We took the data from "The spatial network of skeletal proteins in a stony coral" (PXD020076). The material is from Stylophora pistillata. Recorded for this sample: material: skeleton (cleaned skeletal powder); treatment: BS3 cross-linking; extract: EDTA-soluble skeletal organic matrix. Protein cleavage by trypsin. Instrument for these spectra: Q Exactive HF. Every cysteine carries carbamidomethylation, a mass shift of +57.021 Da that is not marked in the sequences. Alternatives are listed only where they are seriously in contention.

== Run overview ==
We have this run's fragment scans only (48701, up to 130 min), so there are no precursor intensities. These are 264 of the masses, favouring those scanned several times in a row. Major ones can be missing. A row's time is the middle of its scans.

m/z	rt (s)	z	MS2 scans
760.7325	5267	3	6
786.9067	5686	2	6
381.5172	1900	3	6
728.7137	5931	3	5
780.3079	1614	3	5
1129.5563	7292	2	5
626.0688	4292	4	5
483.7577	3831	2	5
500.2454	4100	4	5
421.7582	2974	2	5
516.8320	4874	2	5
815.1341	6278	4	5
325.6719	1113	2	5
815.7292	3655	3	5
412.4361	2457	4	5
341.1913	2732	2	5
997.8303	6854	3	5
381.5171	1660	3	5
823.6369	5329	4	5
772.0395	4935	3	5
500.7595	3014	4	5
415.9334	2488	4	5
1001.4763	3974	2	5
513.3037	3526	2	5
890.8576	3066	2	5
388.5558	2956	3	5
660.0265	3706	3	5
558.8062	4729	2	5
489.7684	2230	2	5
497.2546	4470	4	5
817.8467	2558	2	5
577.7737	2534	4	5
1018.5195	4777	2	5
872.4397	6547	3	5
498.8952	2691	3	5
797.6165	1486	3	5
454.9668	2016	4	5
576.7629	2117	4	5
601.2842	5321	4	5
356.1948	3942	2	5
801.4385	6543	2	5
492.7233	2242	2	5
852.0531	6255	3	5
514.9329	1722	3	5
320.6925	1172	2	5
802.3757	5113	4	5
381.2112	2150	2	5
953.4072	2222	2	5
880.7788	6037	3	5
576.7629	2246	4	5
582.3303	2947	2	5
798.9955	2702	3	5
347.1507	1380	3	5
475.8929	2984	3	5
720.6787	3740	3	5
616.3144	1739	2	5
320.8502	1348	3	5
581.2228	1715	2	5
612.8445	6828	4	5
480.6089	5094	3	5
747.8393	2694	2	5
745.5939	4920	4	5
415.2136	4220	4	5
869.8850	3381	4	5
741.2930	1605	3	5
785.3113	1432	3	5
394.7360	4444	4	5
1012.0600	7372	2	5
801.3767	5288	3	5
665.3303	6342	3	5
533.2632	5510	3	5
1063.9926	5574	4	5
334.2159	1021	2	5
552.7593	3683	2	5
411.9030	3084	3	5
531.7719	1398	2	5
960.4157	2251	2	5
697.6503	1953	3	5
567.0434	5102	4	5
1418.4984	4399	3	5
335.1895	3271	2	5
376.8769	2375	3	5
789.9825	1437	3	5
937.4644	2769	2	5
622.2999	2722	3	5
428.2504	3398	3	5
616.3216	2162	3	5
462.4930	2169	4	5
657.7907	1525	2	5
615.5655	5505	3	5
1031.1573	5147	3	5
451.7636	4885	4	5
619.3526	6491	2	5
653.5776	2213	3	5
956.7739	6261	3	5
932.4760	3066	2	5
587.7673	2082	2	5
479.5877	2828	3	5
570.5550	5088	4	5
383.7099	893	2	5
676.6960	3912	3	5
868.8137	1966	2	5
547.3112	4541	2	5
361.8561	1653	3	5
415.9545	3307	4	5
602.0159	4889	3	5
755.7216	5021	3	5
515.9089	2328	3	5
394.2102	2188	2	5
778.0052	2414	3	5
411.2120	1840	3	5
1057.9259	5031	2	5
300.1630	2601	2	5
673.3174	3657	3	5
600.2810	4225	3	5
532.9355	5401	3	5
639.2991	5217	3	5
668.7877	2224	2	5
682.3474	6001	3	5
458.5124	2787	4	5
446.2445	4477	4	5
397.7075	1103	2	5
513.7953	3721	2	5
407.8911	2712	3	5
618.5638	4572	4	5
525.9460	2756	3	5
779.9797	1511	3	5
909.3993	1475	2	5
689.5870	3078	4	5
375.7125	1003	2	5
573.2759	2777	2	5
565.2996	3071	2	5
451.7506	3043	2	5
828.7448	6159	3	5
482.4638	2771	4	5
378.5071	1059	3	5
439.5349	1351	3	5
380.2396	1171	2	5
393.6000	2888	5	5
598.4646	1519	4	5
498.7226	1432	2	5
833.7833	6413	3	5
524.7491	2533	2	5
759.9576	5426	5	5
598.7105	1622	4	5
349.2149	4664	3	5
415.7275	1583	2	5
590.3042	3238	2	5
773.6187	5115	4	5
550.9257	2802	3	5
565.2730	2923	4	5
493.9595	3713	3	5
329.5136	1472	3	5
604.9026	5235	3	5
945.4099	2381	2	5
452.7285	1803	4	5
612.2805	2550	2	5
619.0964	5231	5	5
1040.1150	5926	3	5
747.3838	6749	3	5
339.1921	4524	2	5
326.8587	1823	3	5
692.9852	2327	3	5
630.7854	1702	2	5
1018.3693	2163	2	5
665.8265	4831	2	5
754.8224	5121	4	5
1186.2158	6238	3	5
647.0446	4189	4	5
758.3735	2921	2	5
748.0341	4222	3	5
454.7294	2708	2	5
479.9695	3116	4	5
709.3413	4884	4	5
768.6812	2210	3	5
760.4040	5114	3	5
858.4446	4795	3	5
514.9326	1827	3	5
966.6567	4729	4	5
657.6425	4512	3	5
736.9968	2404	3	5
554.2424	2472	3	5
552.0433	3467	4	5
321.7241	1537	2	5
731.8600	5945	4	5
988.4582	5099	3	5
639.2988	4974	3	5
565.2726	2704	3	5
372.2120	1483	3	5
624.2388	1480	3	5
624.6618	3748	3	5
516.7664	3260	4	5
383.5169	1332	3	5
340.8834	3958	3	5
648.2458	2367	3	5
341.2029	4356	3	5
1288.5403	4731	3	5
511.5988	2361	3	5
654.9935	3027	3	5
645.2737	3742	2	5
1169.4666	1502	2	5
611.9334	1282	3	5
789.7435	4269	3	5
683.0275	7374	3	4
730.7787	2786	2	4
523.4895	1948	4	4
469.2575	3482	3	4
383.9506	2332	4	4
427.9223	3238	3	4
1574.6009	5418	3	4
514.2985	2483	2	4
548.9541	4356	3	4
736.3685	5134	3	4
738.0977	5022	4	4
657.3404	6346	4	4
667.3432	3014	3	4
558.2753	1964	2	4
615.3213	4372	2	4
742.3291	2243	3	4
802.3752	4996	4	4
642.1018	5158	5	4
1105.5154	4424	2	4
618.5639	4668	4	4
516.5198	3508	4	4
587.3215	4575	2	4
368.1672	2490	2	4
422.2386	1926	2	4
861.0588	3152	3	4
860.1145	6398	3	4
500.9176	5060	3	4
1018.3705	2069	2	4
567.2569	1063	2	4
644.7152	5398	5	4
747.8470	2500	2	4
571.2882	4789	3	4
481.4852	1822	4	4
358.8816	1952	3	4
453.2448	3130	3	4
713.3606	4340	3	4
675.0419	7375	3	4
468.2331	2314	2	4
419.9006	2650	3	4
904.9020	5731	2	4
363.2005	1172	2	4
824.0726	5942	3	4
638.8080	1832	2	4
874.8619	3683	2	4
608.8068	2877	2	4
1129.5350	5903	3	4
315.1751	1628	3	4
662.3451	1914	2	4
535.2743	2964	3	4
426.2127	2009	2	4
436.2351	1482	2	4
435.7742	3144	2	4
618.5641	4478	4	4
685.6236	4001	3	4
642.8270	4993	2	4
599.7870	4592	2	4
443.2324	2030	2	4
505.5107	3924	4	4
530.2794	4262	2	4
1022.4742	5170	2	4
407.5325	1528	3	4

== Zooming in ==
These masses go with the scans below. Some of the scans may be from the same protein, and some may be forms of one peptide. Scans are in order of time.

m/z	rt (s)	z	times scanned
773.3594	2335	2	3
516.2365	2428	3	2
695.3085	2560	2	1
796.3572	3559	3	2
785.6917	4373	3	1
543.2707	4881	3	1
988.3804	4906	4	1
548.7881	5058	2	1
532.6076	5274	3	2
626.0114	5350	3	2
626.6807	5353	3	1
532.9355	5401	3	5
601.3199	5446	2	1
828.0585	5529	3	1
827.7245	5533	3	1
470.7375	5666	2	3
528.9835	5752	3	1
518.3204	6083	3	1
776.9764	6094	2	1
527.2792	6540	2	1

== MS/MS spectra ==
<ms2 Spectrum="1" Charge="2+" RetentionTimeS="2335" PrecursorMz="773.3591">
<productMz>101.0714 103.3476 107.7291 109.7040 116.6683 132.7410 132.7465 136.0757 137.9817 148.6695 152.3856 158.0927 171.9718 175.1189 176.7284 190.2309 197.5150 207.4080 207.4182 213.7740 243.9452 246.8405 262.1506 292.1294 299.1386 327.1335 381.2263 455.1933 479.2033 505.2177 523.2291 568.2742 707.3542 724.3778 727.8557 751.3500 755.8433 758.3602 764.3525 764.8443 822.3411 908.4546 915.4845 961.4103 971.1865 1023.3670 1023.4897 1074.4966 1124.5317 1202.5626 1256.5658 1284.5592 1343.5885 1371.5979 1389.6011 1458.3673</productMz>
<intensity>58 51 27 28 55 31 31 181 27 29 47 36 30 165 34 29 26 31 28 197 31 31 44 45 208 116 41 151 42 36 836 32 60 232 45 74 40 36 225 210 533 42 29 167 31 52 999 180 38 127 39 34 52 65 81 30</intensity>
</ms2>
Rank 1: YYQLRPSDTCSR (99%)
Source protein: Sushi domain-containing protein (M1TA67)
Assignments: y1 (175.12); y2 (262.15); y4 (523.23); y7 (822.34); b2 (327.13); b3 (455.19); b4 (568.27); b5 (724.38); b7 (908.45); b8 (1023.49); b9 (1124.53); b10 (1284.56); b11 (1371.60); y1-NH3 (158.09); y4-H2O (505.22); y8-NH3 (961.41); y9-NH3 (1074.50); y10-NH3 (1202.56); b5-NH3 (707.35); a2 (299.14); a10 (1256.57); p-H2O²⁺ (764.35); p-NH3²⁺ (764.84); internal-YQ (292.13); imm Q (101.07); imm Y (136.08)

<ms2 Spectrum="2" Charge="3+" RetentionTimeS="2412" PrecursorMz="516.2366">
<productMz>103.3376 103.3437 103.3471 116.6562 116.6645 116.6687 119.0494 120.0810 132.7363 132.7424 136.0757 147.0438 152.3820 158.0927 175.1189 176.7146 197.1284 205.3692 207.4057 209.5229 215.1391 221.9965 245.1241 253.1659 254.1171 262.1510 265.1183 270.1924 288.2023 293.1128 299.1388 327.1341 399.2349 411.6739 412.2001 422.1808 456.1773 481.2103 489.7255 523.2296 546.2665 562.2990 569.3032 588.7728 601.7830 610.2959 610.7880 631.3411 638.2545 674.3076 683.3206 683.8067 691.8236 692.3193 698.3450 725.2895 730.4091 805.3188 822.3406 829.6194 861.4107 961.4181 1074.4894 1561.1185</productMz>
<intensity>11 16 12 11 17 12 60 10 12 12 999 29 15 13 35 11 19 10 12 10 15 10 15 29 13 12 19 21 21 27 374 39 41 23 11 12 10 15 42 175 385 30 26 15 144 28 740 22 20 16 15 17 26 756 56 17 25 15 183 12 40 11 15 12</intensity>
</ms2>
Relative to scan 1, this peptide measures about 0.98 Da heavier. Shared peaks include that scan's b2, y1, y2, y4 and y7. Shifted by that mass: that scan's b3 to 456.18.
Rank 1: YYQ[Deamidated]LRPSDTCSR (99%)
Source protein: Sushi domain-containing protein (M1TA67)
Assignments: y1 (175.12); y2 (262.15); y3 (422.18); y4 (523.23); y5 (638.25); y6 (725.29); y7 (822.34); y7²⁺ (411.67); y8²⁺ (489.73); y9²⁺ (546.27); y10²⁺ (610.79); y11²⁺ (692.32); b2 (327.13); b3 (456.18); y1-NH3 (158.09); y2-NH3 (245.12); y7-NH3 (805.32); y8-NH3 (961.42); y8-NH3²⁺ (481.21); y9-NH3 (1074.49); y10-H2O²⁺ (601.78); y11-H2O²⁺ (683.32); y11-NH3²⁺ (683.81); a2 (299.14); internal-YQ[Deamidated]-CO (265.12); internal-LR (270.19); internal-YQ[Deamidated] (293.11); internal-Q[Deamidated]LR (399.23); internal-YQ[Deamidated]LR (562.30); imm Y (136.08)

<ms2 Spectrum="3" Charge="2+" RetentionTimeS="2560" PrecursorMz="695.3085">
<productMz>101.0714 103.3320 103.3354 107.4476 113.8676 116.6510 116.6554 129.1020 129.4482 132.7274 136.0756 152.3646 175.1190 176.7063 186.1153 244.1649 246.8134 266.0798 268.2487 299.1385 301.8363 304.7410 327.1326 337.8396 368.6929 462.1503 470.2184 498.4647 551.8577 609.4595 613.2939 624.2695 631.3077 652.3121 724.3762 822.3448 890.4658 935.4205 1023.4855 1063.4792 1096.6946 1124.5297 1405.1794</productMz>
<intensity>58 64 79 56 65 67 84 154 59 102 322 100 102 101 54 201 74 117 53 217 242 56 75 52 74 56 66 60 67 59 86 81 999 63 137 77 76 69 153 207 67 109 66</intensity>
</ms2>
Relative to scan 1, this peptide measures about 156.10 Da lighter. Recurring here: scan 1's b2, b5, b8 and b9.
Rank 1: YYQLRPSDTCS (99%)
Source protein: Sushi domain-containing protein (M1TA67)
Assignments: y2 (266.08); y7 (822.34); y8 (935.42); y9 (1063.48); b2 (327.13); b5 (724.38); b8 (1023.49); b9 (1124.53); a2 (299.14); imm Q (101.07); imm Y (136.08)

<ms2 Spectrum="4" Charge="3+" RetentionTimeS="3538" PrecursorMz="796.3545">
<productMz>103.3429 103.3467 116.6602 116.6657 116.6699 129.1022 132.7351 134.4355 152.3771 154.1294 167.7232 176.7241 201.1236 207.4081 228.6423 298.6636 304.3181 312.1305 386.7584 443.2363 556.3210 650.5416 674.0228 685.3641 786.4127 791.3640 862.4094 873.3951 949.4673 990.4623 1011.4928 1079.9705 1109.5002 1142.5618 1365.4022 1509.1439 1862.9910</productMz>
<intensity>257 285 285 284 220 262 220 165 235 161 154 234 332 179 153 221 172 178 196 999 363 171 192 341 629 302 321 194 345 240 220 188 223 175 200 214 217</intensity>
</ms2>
Rank 1: DLTSRW[Dioxidation]AQQCCYTEIPGGGR (85%) / another sequence or form (15%)
Source protein: Sushi domain-containing protein (M1TA67)
Assignments: y5 (443.24); y6 (556.32); y7 (685.36); y8 (786.41); y9 (949.47); y10 (1109.50); y18²⁺ (1079.97); b6 (791.36); b7 (862.41); b8 (990.46); a2 (201.12)

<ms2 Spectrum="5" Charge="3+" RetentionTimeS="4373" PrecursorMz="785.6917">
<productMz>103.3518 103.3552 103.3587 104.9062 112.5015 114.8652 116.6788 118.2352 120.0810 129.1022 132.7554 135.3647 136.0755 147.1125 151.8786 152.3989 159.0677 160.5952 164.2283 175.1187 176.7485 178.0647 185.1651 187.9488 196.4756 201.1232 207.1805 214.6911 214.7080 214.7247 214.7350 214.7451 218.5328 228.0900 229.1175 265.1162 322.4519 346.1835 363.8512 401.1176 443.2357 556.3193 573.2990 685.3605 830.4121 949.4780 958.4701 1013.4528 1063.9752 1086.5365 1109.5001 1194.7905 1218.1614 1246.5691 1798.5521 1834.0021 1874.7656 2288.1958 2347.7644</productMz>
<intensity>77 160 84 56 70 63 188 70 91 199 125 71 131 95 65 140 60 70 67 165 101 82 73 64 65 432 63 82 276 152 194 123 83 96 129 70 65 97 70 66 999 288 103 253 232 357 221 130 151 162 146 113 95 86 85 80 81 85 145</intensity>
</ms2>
Against scan 4, the neutral mass is about 31.99 Da lighter. Recurring here: scan 4's y5, y6, y7, y9 and y10. Shifted by that mass, divided by the ion's charge: scan 4's b7 to 830.41, b8 to 958.47, y18²⁺ to 1063.98.
Rank 1: DLTSRWAQQCCYTEIPGGGR (99%)
Source protein: Sushi domain-containing protein (M1TA67)
Assignments: y1 (175.12); y4 (346.18); y5 (443.24); y6 (556.32); y7 (685.36); y9 (949.48); y10 (1109.50); y17²⁺ (1013.45); y18²⁺ (1063.98); b2 (229.12); b5 (573.30); b7 (830.41); b8 (958.47); b9 (1086.54); b10 (1246.57); a2 (201.12); internal-YT (265.12); imm Y (136.08)

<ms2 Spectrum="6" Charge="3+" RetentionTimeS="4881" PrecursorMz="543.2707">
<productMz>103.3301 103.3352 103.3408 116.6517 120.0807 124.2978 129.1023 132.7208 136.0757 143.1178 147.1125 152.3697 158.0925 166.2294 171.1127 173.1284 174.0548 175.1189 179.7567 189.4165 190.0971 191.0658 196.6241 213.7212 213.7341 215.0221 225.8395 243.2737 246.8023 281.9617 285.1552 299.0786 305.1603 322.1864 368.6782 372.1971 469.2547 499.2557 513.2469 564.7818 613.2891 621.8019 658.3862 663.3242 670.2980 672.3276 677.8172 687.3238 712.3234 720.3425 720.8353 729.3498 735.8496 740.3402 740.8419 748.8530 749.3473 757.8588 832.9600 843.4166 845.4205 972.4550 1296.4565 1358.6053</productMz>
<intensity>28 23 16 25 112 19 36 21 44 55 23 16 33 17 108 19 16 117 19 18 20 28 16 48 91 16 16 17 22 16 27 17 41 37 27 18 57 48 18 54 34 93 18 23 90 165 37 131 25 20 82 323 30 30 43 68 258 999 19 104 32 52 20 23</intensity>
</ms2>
Rank 1: LGNTNREGVW[Dioxidation]FFR (90%)
Source protein: Sushi domain-containing protein (M1TA67)
Assignments: y1 (175.12); y2 (322.19); y3 (469.25); y4 (687.32); y6 (843.42); y7 (972.46); y8²⁺ (564.78); y9²⁺ (621.80); y10²⁺ (672.33); y11²⁺ (729.35); y12²⁺ (757.86); b2 (171.11); b3 (285.16); y1-NH3 (158.09); y2-NH3 (305.16); y4-NH3 (670.30); y9-NH3²⁺ (613.29); y10-H2O²⁺ (663.32); y11-H2O²⁺ (720.34); y11-NH3²⁺ (720.84); y12-H2O²⁺ (748.85); y12-NH3²⁺ (749.35); a2 (143.12); internal-TNR (372.20); imm F (120.08)

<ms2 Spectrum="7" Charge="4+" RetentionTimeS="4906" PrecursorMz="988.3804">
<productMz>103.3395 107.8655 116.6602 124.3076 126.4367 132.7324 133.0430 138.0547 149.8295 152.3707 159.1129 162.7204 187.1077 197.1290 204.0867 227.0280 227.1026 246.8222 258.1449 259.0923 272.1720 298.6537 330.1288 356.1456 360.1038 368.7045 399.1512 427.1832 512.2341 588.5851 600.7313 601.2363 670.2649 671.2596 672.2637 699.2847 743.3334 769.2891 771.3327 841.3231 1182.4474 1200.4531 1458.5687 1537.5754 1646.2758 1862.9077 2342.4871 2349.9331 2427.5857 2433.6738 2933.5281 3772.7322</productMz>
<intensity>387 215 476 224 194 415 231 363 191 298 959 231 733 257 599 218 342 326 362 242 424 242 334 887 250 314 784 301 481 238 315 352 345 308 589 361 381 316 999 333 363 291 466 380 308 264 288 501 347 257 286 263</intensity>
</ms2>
Rank 1: none found

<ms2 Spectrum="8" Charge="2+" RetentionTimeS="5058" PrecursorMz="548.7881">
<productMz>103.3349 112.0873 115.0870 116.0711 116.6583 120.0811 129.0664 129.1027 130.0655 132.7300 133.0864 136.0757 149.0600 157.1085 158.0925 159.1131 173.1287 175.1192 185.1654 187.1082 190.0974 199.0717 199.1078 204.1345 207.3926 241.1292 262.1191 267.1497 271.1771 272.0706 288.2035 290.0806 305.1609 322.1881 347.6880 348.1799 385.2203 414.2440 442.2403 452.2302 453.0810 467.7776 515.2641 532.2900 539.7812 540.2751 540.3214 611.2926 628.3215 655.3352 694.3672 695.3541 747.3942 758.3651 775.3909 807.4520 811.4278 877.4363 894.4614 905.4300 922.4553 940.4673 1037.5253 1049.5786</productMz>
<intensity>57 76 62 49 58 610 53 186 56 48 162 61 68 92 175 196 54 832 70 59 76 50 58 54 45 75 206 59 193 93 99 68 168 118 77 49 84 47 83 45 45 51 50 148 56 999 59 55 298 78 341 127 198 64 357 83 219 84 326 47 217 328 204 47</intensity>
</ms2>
Rank 1: REGVWFFR (99%)
Source protein: Sushi domain-containing protein (M1TA67)
Assignments: y1 (175.12); y2 (322.19); y4 (655.34); y6 (811.43); y7 (940.47); b4 (442.24); b5 (628.32); b6 (775.39); b7 (922.46); y1-H2O (157.11); y1-NH3 (158.09); y2-NH3 (305.16); y3-NH3 (452.23); b5-NH3 (611.29); b6-NH3 (758.37); b7-NH3 (905.43); a4 (414.24); a6 (747.39); a7 (894.46); p-H2O²⁺ (539.78); p-NH3²⁺ (540.28); imm R-NH3 (112.09); imm F (120.08)

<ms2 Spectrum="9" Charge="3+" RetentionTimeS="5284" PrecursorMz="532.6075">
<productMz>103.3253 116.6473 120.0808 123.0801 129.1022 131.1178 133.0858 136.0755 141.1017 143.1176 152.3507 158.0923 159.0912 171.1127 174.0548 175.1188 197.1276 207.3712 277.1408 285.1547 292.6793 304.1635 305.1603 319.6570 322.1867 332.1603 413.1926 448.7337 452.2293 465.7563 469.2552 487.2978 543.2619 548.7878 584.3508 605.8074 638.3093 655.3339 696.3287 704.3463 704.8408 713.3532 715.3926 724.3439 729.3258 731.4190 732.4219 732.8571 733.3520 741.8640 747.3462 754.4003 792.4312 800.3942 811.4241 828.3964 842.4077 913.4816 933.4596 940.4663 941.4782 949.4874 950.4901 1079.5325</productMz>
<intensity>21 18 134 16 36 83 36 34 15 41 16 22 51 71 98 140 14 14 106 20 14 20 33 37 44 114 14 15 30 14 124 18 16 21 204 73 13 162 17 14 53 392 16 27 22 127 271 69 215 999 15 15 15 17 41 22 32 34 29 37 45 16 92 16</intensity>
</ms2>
Against scan 6, this peptide measures about 31.99 Da lighter. Recurring here: scan 6's b2, b3, y1, y2 and y3. Shifted by that mass, divided by the ion's charge: scan 6's y4 to 655.33, y6 to 811.42, y7 to 940.47, y8²⁺ to 548.79, y9²⁺ to 605.81.
Rank 1: LGNTNREGVWFFR (99%)
Source protein: Sushi domain-containing protein (M1TA67)
Assignments: y1 (175.12); y2 (322.19); y3 (469.26); y4 (655.33); y5 (754.40); y6 (811.42); y7 (940.47); y8²⁺ (548.79); y9²⁺ (605.81); y11²⁺ (713.35); y12²⁺ (741.86); b2 (171.11); b3 (285.15); b8 (842.41); b9 (941.48); y1-NH3 (158.09); y2-NH3 (305.16); y3-NH3 (452.23); y4-NH3 (638.31); y4-NH3²⁺ (319.66); y8-NH3 (1079.53); y11-H2O²⁺ (704.35); y11-NH3²⁺ (704.84); y12-H2O²⁺ (732.86); y12-NH3²⁺ (733.35); b8-NH3²⁺ (413.19); a2 (143.12); a9 (913.48); imm F (120.08); imm W (159.09)

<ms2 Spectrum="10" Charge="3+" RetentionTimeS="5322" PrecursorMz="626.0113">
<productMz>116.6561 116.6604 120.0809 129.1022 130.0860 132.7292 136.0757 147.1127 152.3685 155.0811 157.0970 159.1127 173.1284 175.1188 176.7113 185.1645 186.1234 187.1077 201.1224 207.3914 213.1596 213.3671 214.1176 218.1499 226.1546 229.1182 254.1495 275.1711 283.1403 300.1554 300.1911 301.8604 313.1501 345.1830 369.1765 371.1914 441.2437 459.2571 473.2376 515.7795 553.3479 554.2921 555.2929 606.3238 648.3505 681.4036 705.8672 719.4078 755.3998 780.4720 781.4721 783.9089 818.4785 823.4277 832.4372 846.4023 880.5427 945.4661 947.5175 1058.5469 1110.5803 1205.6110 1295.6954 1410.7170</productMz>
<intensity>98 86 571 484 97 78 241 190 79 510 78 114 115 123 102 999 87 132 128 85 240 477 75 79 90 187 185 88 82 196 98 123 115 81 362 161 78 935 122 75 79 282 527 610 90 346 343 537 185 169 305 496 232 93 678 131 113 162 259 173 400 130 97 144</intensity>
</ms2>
Rank 1: VIPGVN[Deamidated]GKYEVLFPSGAK (99%)
Source protein: Neurogenic locus notch-like protein 2 (Notch2, A0A2B4RJK3)
Assignments: y1 (147.11); y2 (218.15); y3 (275.17); y5 (459.26); y6 (606.32); y7 (719.41); y8 (818.48); y9 (947.52); y10 (1110.58); y12 (1295.70); y12²⁺ (648.35); y13 (1410.72); y13²⁺ (705.87); y14²⁺ (755.40); y15²⁺ (783.91); y16²⁺ (832.44); y16³⁺ (555.29); b2 (213.16); b10 (1058.55); y1-H2O (129.10); y1-NH3 (130.09); y2-NH3 (201.12); y5-H2O (441.24); y16-H2O²⁺ (823.43); a2 (185.16); internal-PG (155.08); internal-GV (157.10); internal-GK (186.12); internal-EV (229.12); internal-PGV (254.15); internal-PSGA (313.15); internal-PGVN[Deamidated] (369.18); internal-PGVN[Deamidated]GK (554.29); imm F (120.08); imm Y (136.08)

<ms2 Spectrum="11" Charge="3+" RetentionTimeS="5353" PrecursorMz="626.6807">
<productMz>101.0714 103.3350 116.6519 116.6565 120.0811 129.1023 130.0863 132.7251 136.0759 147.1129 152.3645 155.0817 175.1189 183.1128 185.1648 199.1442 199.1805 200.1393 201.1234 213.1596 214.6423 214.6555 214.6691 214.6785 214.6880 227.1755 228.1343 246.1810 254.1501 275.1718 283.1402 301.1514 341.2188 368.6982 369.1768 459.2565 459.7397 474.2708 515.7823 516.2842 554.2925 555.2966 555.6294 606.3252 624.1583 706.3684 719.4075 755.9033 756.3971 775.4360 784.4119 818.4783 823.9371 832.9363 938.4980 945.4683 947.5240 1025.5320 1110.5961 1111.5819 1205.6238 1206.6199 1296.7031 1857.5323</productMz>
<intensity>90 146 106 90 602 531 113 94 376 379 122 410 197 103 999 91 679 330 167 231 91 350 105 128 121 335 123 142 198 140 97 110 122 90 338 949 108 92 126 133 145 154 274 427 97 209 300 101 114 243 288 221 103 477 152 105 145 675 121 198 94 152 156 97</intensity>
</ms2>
Rank 1: VIPGVN[Deamidated]GKYEVLFPSGAK via the M+2 peak (90%)
Source protein: Neurogenic locus notch-like protein 2 (Notch2, A0A2B4RJK3)
Assignments: y1 (147.11); y3 (275.17); y5 (459.26); y6 (606.33); y7 (719.41); y8 (818.48); y9 (947.52); y16³⁺ (555.30); b2 (213.16); y1-H2O (129.10); y1-NH3 (130.09); y2-H2O (200.14); y2-NH3 (201.12); a2 (185.16); internal-PGV (254.15); internal-N[Deamidated]GK (301.15); internal-PGVN[Deamidated] (369.18); internal-PGVN[Deamidated]GK (554.29); imm F (120.08); imm Y (136.08); y16³⁺ 13C (555.63)

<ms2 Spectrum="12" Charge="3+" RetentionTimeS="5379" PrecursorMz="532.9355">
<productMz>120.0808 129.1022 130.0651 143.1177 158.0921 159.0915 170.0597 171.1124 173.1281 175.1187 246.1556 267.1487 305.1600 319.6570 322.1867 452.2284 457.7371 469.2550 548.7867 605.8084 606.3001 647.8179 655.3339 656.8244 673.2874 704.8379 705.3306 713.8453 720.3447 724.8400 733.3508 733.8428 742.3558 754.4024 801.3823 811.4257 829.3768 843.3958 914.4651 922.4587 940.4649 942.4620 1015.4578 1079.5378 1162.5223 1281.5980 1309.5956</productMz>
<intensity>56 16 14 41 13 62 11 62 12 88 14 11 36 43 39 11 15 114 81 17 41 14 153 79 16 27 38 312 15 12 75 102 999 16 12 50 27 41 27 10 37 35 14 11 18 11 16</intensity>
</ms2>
Compared with scan 9, this peptide measures about 0.98 Da heavier. Recurring here: that scan's y1, y2, y3, y4, y5, y6, y7 and y8²⁺. Shifted by that mass, divided by the ion's charge: scan 9's b8 to 843.40, b9 to 942.46, y9²⁺ to 606.30, y11²⁺ to 713.85, y12²⁺ to 742.36.
Rank 1: LGNTN[Deamidated]REGVWFFR (98%)
Source protein: Sushi domain-containing protein (M1TA67)
Assignments: y1 (175.12); y2 (322.19); y3 (469.26); y4 (655.33); y5 (754.40); y6 (811.43); y7 (940.46); y8²⁺ (548.79); y9²⁺ (606.30); y10²⁺ (656.82); y11²⁺ (713.85); y12²⁺ (742.36); b2 (171.11); b8 (843.40); b9 (942.46); y1-NH3 (158.09); y2-NH3 (305.16); y3-NH3 (452.23); y4-NH3²⁺ (319.66); y7-H2O (922.46); y8-NH3 (1079.54); y10-H2O²⁺ (647.82); y11-H2O²⁺ (704.84); y11-NH3²⁺ (705.33); y12-H2O²⁺ (733.35); y12-NH3²⁺ (733.84); a2 (143.12); a9 (914.47); imm F (120.08); imm W (159.09)

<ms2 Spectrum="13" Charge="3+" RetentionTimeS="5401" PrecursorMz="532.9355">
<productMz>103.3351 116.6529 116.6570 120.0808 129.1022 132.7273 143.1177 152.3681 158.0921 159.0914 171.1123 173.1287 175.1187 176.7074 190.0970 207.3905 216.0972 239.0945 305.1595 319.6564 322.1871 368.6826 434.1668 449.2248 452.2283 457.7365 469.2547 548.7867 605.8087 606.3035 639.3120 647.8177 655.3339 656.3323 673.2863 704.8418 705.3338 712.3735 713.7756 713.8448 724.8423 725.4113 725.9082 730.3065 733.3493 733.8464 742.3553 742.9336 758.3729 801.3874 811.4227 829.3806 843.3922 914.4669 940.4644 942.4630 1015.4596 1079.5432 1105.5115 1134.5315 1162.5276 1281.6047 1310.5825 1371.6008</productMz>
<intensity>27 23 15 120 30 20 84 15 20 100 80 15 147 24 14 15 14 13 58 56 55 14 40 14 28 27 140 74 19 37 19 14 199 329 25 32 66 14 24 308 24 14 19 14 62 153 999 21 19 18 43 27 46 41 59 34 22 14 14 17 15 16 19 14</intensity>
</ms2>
The same precursor as scan 12 and at about the same time. A modification may sit on another residue here, which would move the fragments between the two sites. The peaks in common include scan 12's y2, y3, y4, y6, y7, y8²⁺, y11²⁺ and y12²⁺.
Rank 1: LGN[Deamidated]TNREGVWFFR (98%)
Source protein: Sushi domain-containing protein (M1TA67)
Assignments: y1 (175.12); y2 (322.19); y3 (469.25); y4 (655.33); y6 (811.42); y7 (940.46); y8²⁺ (548.79); y9²⁺ (605.81); y10²⁺ (656.33); y11²⁺ (713.84); y12²⁺ (742.36); b2 (171.11); b8 (843.39); b9 (942.46); y1-NH3 (158.09); y2-NH3 (305.16); y3-NH3 (452.23); y4-NH3²⁺ (319.66); y8-NH3 (1079.54); y10-NH3²⁺ (647.82); y11-H2O²⁺ (704.84); y11-NH3²⁺ (705.33); y12-H2O²⁺ (733.35); y12-NH3²⁺ (733.85); a2 (143.12); a9 (914.47); internal-TN (216.10); imm F (120.08); imm W (159.09)

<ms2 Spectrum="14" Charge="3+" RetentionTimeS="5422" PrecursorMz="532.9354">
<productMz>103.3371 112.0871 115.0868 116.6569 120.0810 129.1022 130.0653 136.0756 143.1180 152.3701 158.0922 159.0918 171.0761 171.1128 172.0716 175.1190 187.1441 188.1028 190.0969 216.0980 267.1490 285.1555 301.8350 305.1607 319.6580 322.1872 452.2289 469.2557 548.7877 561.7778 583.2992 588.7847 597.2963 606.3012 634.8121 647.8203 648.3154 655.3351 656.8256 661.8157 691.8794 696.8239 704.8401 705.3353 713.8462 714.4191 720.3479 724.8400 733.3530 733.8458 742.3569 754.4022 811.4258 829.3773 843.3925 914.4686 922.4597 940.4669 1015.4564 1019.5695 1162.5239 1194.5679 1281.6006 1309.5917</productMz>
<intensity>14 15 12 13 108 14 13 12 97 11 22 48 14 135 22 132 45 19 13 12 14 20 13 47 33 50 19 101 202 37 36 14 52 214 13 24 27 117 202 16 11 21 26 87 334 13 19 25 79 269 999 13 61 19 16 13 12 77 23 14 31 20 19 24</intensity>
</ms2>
The same precursor as scan 12. Recurring here: scan 12's y5, y6, y7, y8²⁺, y9²⁺, y10²⁺, y11²⁺ and y12²⁺.
Rank 1: LGNTN[Deamidated]REGVWFFR (99%)
Source protein: Sushi domain-containing protein (M1TA67)
Assignments: y1 (175.12); y2 (322.19); y3 (469.26); y4 (655.34); y5 (754.40); y6 (811.43); y7 (940.47); y8²⁺ (548.79); y9²⁺ (606.30); y10²⁺ (656.83); y11²⁺ (713.85); y12²⁺ (742.36); b2 (171.11); b3 (285.16); b8 (843.39); y1-NH3 (158.09); y2-NH3 (305.16); y3-NH3 (452.23); y4-NH3²⁺ (319.66); y7-H2O (922.46); y9-NH3 (1194.57); y9-H2O²⁺ (597.30); y10-H2O²⁺ (647.82); y10-NH3²⁺ (648.32); y11-H2O²⁺ (704.84); y11-NH3²⁺ (705.34); y12-H2O²⁺ (733.35); y12-NH3²⁺ (733.85); a2 (143.12); internal-GN (172.07); internal-NT-CO (188.10); internal-NT (216.10); imm R-NH3 (112.09); imm F (120.08); imm W (159.09)

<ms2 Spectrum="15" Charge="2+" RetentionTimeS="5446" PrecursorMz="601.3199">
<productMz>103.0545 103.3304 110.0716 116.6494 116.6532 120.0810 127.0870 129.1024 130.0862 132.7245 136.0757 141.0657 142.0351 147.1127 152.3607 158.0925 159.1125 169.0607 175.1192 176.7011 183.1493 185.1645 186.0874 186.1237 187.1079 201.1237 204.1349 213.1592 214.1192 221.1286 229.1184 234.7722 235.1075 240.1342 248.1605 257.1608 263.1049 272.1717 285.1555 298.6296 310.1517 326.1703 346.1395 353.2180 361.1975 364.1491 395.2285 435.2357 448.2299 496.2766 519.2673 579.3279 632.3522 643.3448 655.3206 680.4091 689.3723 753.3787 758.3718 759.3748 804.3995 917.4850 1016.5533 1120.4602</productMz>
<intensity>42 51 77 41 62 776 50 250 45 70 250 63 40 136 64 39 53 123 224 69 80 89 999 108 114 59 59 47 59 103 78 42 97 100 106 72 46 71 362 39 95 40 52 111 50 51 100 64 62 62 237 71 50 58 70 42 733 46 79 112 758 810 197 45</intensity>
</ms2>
Rank 1: ANVLN[Deamidated]GIASWR (99%)
Source protein: Neurogenic locus notch-like protein 2 (Notch2, A0A2B4RJK3)
Assignments: y1 (175.12); y2 (361.20); y3 (448.23); y4 (519.27); y5 (632.35); y6 (689.37); y7 (804.40); y8 (917.49); y9 (1016.55); b2 (186.09); b3 (285.16); b2-NH3 (169.06); a2 (158.09); a3 (257.16); internal-VL-CO (185.16); internal-NV-CO (186.12); internal-LN[Deamidated]-CO (201.12); internal-VL (213.16); internal-NV (214.12); internal-LN[Deamidated] (229.12)

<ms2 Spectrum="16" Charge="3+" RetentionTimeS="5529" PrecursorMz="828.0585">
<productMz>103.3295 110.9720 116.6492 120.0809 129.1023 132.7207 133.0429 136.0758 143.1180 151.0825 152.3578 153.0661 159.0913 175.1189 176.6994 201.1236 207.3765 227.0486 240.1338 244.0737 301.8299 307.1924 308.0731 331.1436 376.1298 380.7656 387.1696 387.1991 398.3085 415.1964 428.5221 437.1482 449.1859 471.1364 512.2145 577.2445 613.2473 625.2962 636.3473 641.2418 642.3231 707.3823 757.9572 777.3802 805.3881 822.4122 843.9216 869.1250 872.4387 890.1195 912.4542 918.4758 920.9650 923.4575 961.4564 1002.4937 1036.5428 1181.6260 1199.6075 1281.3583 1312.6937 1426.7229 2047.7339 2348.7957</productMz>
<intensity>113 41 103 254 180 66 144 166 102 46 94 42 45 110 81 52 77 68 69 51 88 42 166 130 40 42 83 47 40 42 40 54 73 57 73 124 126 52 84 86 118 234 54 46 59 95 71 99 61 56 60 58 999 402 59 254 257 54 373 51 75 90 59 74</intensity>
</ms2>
Rank 1: GLCMYPGPYN[Deamidated]KYITDAGFKER via the M+1 peak (90%)
Source protein: Neurogenic locus notch-like protein 2 (Notch2, A0A2B4RJK3)
Assignments: y1 (175.12); y5 (636.35); y6 (707.38); y7 (822.41); y8 (923.46); y9 (1036.54); y10 (1199.61); b3 (331.14); y7-NH3 (805.39); a2 (143.12); internal-YPGP (415.20); internal-MYPG (449.19); imm F (120.08); imm C(cam) (133.04); imm Y (136.08)

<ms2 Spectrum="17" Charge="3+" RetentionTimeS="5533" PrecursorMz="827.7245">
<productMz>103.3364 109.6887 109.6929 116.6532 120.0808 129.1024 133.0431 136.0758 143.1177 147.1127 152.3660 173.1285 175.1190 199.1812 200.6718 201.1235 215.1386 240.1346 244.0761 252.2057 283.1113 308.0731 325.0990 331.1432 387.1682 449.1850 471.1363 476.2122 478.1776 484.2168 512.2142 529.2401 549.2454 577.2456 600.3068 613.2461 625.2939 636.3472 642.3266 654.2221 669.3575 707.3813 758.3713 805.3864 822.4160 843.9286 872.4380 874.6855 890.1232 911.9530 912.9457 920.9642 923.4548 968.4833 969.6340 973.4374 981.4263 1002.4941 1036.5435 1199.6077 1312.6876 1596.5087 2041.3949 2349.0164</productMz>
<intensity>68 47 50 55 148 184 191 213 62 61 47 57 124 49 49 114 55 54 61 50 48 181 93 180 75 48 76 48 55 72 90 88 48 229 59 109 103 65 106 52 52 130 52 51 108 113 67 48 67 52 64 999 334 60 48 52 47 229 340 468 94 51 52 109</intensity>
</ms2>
Rank 1: GLCMYPGPYN[Deamidated]KYITDAGFKER (90%)
Source protein: Neurogenic locus notch-like protein 2 (Notch2, A0A2B4RJK3)
Assignments: y1 (175.12); y5 (636.35); y6 (707.38); y7 (822.42); y8 (923.45); y9 (1036.54); y10 (1199.61); y10²⁺ (600.31); b3 (331.14); y7-NH3 (805.39); a2 (143.12); internal-MYPG (449.19); imm F (120.08); imm C(cam) (133.04); imm Y (136.08)

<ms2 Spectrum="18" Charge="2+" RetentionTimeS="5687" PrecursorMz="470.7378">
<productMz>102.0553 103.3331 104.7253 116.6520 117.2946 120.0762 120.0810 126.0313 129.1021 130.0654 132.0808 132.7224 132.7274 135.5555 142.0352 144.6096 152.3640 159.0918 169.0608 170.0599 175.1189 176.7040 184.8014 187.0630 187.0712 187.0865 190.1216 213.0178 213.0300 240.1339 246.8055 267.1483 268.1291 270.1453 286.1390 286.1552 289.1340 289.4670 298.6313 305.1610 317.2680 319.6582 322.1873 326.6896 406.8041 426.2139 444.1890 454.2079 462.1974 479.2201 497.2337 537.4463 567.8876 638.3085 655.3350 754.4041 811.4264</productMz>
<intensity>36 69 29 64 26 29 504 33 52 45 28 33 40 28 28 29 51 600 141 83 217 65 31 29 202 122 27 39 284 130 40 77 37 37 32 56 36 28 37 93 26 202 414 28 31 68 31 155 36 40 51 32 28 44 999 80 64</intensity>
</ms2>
Relative to scan 8, this peptide measures about 156.10 Da lighter. Recurring here: scan 8's y1, y2, y4 and y6. Shifted by that mass: that scan's b4 to 286.14 (b3 here).
Rank 1: EGVWFFR (95%)
Source protein: Sushi domain-containing protein (M1TA67)
Assignments: y1 (175.12); y2 (322.19); y4 (655.34); y5 (754.40); y6 (811.43); b2 (187.07); b3 (286.14); y2-NH3 (305.16); y4-NH3 (638.31); y4-NH3²⁺ (319.66); b2-H2O (169.06); b3-H2O (268.13); b4-H2O (454.21); a1 (102.06); internal-VW (286.16); imm F (120.08); imm W (159.09)

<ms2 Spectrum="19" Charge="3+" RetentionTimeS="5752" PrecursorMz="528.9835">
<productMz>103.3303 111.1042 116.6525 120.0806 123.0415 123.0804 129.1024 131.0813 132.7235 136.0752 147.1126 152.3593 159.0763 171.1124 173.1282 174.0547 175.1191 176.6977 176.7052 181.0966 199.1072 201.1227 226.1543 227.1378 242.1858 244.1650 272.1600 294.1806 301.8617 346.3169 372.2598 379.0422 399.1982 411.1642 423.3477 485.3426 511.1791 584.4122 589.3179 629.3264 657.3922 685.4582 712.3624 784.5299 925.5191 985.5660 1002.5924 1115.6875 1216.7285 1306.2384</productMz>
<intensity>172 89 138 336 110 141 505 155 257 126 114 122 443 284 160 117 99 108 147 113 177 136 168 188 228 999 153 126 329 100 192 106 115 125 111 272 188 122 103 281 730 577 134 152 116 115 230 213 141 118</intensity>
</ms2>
Rank 1: TGLPTIW[Dioxidation]VTVLKPK (90%)
Source protein: Neurogenic locus notch-like protein 2 (Notch2, A0A2B4RJK3)
Assignments: y1 (147.11); y2 (244.17); y3 (372.26); y4 (485.34); y5 (584.41); y6 (685.46); y7 (784.53); y8 (1002.59); y9 (1115.69); y10 (1216.73); y11²⁺ (657.39); b2 (159.08); b3 (272.16); y1-H2O (129.10); y2-H2O (226.15); y2-NH3 (227.14); y8-NH3 (985.57); a2 (131.08); internal-GL (171.11); internal-VT-CO (173.13); internal-PT-H2O (181.10); internal-PT (199.11); internal-VT (201.12); internal-LK (242.19); internal-PTIW[Dioxidation]V (629.33)

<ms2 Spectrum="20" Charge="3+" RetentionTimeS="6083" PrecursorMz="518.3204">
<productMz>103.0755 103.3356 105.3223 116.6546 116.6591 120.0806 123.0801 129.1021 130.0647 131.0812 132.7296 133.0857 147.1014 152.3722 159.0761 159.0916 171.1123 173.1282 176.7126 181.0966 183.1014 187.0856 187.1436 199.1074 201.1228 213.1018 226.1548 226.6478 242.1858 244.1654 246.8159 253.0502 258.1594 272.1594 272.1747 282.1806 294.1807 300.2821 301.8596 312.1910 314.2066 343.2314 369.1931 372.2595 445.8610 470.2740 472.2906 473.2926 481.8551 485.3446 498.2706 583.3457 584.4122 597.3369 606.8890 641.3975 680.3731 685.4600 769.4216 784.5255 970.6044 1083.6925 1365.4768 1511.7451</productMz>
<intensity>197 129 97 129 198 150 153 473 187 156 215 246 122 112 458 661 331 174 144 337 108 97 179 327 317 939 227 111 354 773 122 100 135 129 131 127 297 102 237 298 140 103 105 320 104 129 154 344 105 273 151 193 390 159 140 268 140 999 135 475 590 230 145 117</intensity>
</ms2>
Compared with scan 19, this peptide measures about 31.99 Da lighter. Recurring here: scan 19's b2, b3, y2, y3, y4, y5, y6 and y7. Shifted by that mass, divided by the ion's charge: that scan's y8 to 970.60, y9 to 1083.69, y11²⁺ to 641.40.
Rank 1: TGLPTIWVTVLKPK (99%)
Source protein: Neurogenic locus notch-like protein 2 (Notch2, A0A2B4RJK3)
Assignments: y2 (244.17); y3 (372.26); y4 (485.34); y5 (584.41); y6 (685.46); y6²⁺ (343.23); y7 (784.53); y8 (970.60); y9 (1083.69); y11²⁺ (641.40); b2 (159.08); b3 (272.16); b6 (583.35); b7 (769.42); y1-H2O (129.10); y2-H2O (226.15); a2 (131.08); internal-LPT-H2O (294.18); internal-LPT (312.19); internal-TVL (314.21); internal-PTIW (498.27); internal-PTIWV (597.34); imm W (159.09)

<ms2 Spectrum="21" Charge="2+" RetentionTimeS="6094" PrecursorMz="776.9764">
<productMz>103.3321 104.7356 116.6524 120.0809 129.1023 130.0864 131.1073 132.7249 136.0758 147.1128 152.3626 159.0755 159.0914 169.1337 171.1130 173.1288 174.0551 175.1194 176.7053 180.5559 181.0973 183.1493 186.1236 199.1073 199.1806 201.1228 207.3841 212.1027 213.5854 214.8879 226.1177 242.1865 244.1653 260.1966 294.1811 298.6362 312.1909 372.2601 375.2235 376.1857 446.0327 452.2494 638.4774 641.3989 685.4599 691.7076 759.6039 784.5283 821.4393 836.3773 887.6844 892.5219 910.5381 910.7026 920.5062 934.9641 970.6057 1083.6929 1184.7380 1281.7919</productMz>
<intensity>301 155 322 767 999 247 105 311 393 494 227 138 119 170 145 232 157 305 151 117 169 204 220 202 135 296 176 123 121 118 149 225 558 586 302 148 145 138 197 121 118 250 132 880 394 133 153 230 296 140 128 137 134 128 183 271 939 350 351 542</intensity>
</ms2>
The same neutral mass as scan 20, at another charge and at about the same time. Recurring here: scan 20's b2, y2, y3, y6, y7, y8, y9 and y11²⁺.
Rank 1: TGLPTIWVTVLKPK (99%)
Source protein: Neurogenic locus notch-like protein 2 (Notch2, A0A2B4RJK3)
Assignments: y1 (147.11); y2 (244.17); y3 (372.26); y6 (685.46); y7 (784.53); y8 (970.61); y9 (1083.69); y10 (1184.74); y11 (1281.79); y11²⁺ (641.40); b2 (159.08); y1-H2O (129.10); y1-NH3 (130.09); b5-H2O (452.25); internal-LPT-H2O (294.18); internal-LPT (312.19); imm W (159.09)

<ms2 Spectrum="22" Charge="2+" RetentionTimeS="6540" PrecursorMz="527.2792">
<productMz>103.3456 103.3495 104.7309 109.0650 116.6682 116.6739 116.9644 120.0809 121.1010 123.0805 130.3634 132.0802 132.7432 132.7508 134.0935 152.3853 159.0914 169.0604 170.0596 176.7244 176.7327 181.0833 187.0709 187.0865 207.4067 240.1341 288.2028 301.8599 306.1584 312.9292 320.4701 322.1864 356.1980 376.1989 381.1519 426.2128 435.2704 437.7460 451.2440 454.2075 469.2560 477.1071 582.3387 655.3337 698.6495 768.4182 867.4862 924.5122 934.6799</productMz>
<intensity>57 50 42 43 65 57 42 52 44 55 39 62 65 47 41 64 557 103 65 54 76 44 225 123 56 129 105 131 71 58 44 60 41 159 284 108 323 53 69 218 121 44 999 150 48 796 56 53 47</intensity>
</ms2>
Relative to scan 18, the neutral mass is about 113.08 Da heavier. Shared peaks include scan 18's b2. Moved by the same mass: scan 18's y1 to 288.20 (y2 here), y2 to 435.27 (y3 here), y4 to 768.42 (y5 here), y5 to 867.49 (y6 here), y6 to 924.51 (y7 here).
Rank 1: EGVWFFRL (99%)
Source protein: Sushi domain-containing protein (M1TA67)
Assignments: y2 (288.20); y3 (435.27); y4 (582.34); y5 (768.42); y6 (867.49); y7 (924.51); b2 (187.07); y5-NH3²⁺ (376.20); b2-H2O (169.06); b4-H2O (454.21); internal-FFR (451.24); imm F (120.08); imm W (159.09)

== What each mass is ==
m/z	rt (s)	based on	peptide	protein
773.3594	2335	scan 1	YYQLRPSDTCSR	Sushi domain-containing protein (M1TA67)
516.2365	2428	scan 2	YYQ[Deamidated]LRPSDTCSR	Sushi domain-containing protein (M1TA67)
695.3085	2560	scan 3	YYQLRPSDTCS	Sushi domain-containing protein (M1TA67)
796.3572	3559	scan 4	DLTSRW[Dioxidation]AQQCCYTEIPGGGR	Sushi domain-containing protein (M1TA67)
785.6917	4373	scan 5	DLTSRWAQQCCYTEIPGGGR	Sushi domain-containing protein (M1TA67)
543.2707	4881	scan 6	LGNTNREGVW[Dioxidation]FFR	Sushi domain-containing protein (M1TA67)
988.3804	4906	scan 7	no label	-
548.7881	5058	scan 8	REGVWFFR	Sushi domain-containing protein (M1TA67)
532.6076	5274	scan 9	LGNTNREGVWFFR	Sushi domain-containing protein (M1TA67)
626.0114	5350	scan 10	VIPGVN[Deamidated]GKYEVLFPSGAK	Notch2
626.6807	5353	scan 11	VIPGVN[Deamidated]GKYEVLFPSGAK via the M+2 peak	Notch2
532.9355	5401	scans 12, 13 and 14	LGNTN[Deamidated]REGVWFFR	Sushi domain-containing protein (M1TA67)
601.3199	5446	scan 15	ANVLN[Deamidated]GIASWR	Notch2
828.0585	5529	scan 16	GLCMYPGPYN[Deamidated]KYITDAGFKER via the M+1 peak	Notch2
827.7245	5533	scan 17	GLCMYPGPYN[Deamidated]KYITDAGFKER	Notch2
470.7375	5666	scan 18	EGVWFFR	Sushi domain-containing protein (M1TA67)
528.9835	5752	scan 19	TGLPTIW[Dioxidation]VTVLKPK	Notch2
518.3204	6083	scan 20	TGLPTIWVTVLKPK	Notch2
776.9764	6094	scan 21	TGLPTIWVTVLKPK	Notch2
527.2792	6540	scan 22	EGVWFFRL	Sushi domain-containing protein (M1TA67)

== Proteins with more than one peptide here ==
- Scans 1, 2, 3, 4, 5, 6, 8, 9, 12, 13, 14, 18 and 22: 7 peptides of Sushi domain-containing protein (M1TA67). These scans cover residues 31-44, 111-130 and 171-182 of its 457 residues.
- Scans 10, 11, 15, 16, 17, 19, 20 and 21: 4 peptides of Neurogenic locus notch-like protein 2 (Notch2, A0A2B4RJK3). These scans cover residues 798-808, 993-1006, 1124-1141 and 1168-1188 of its 2132 residues.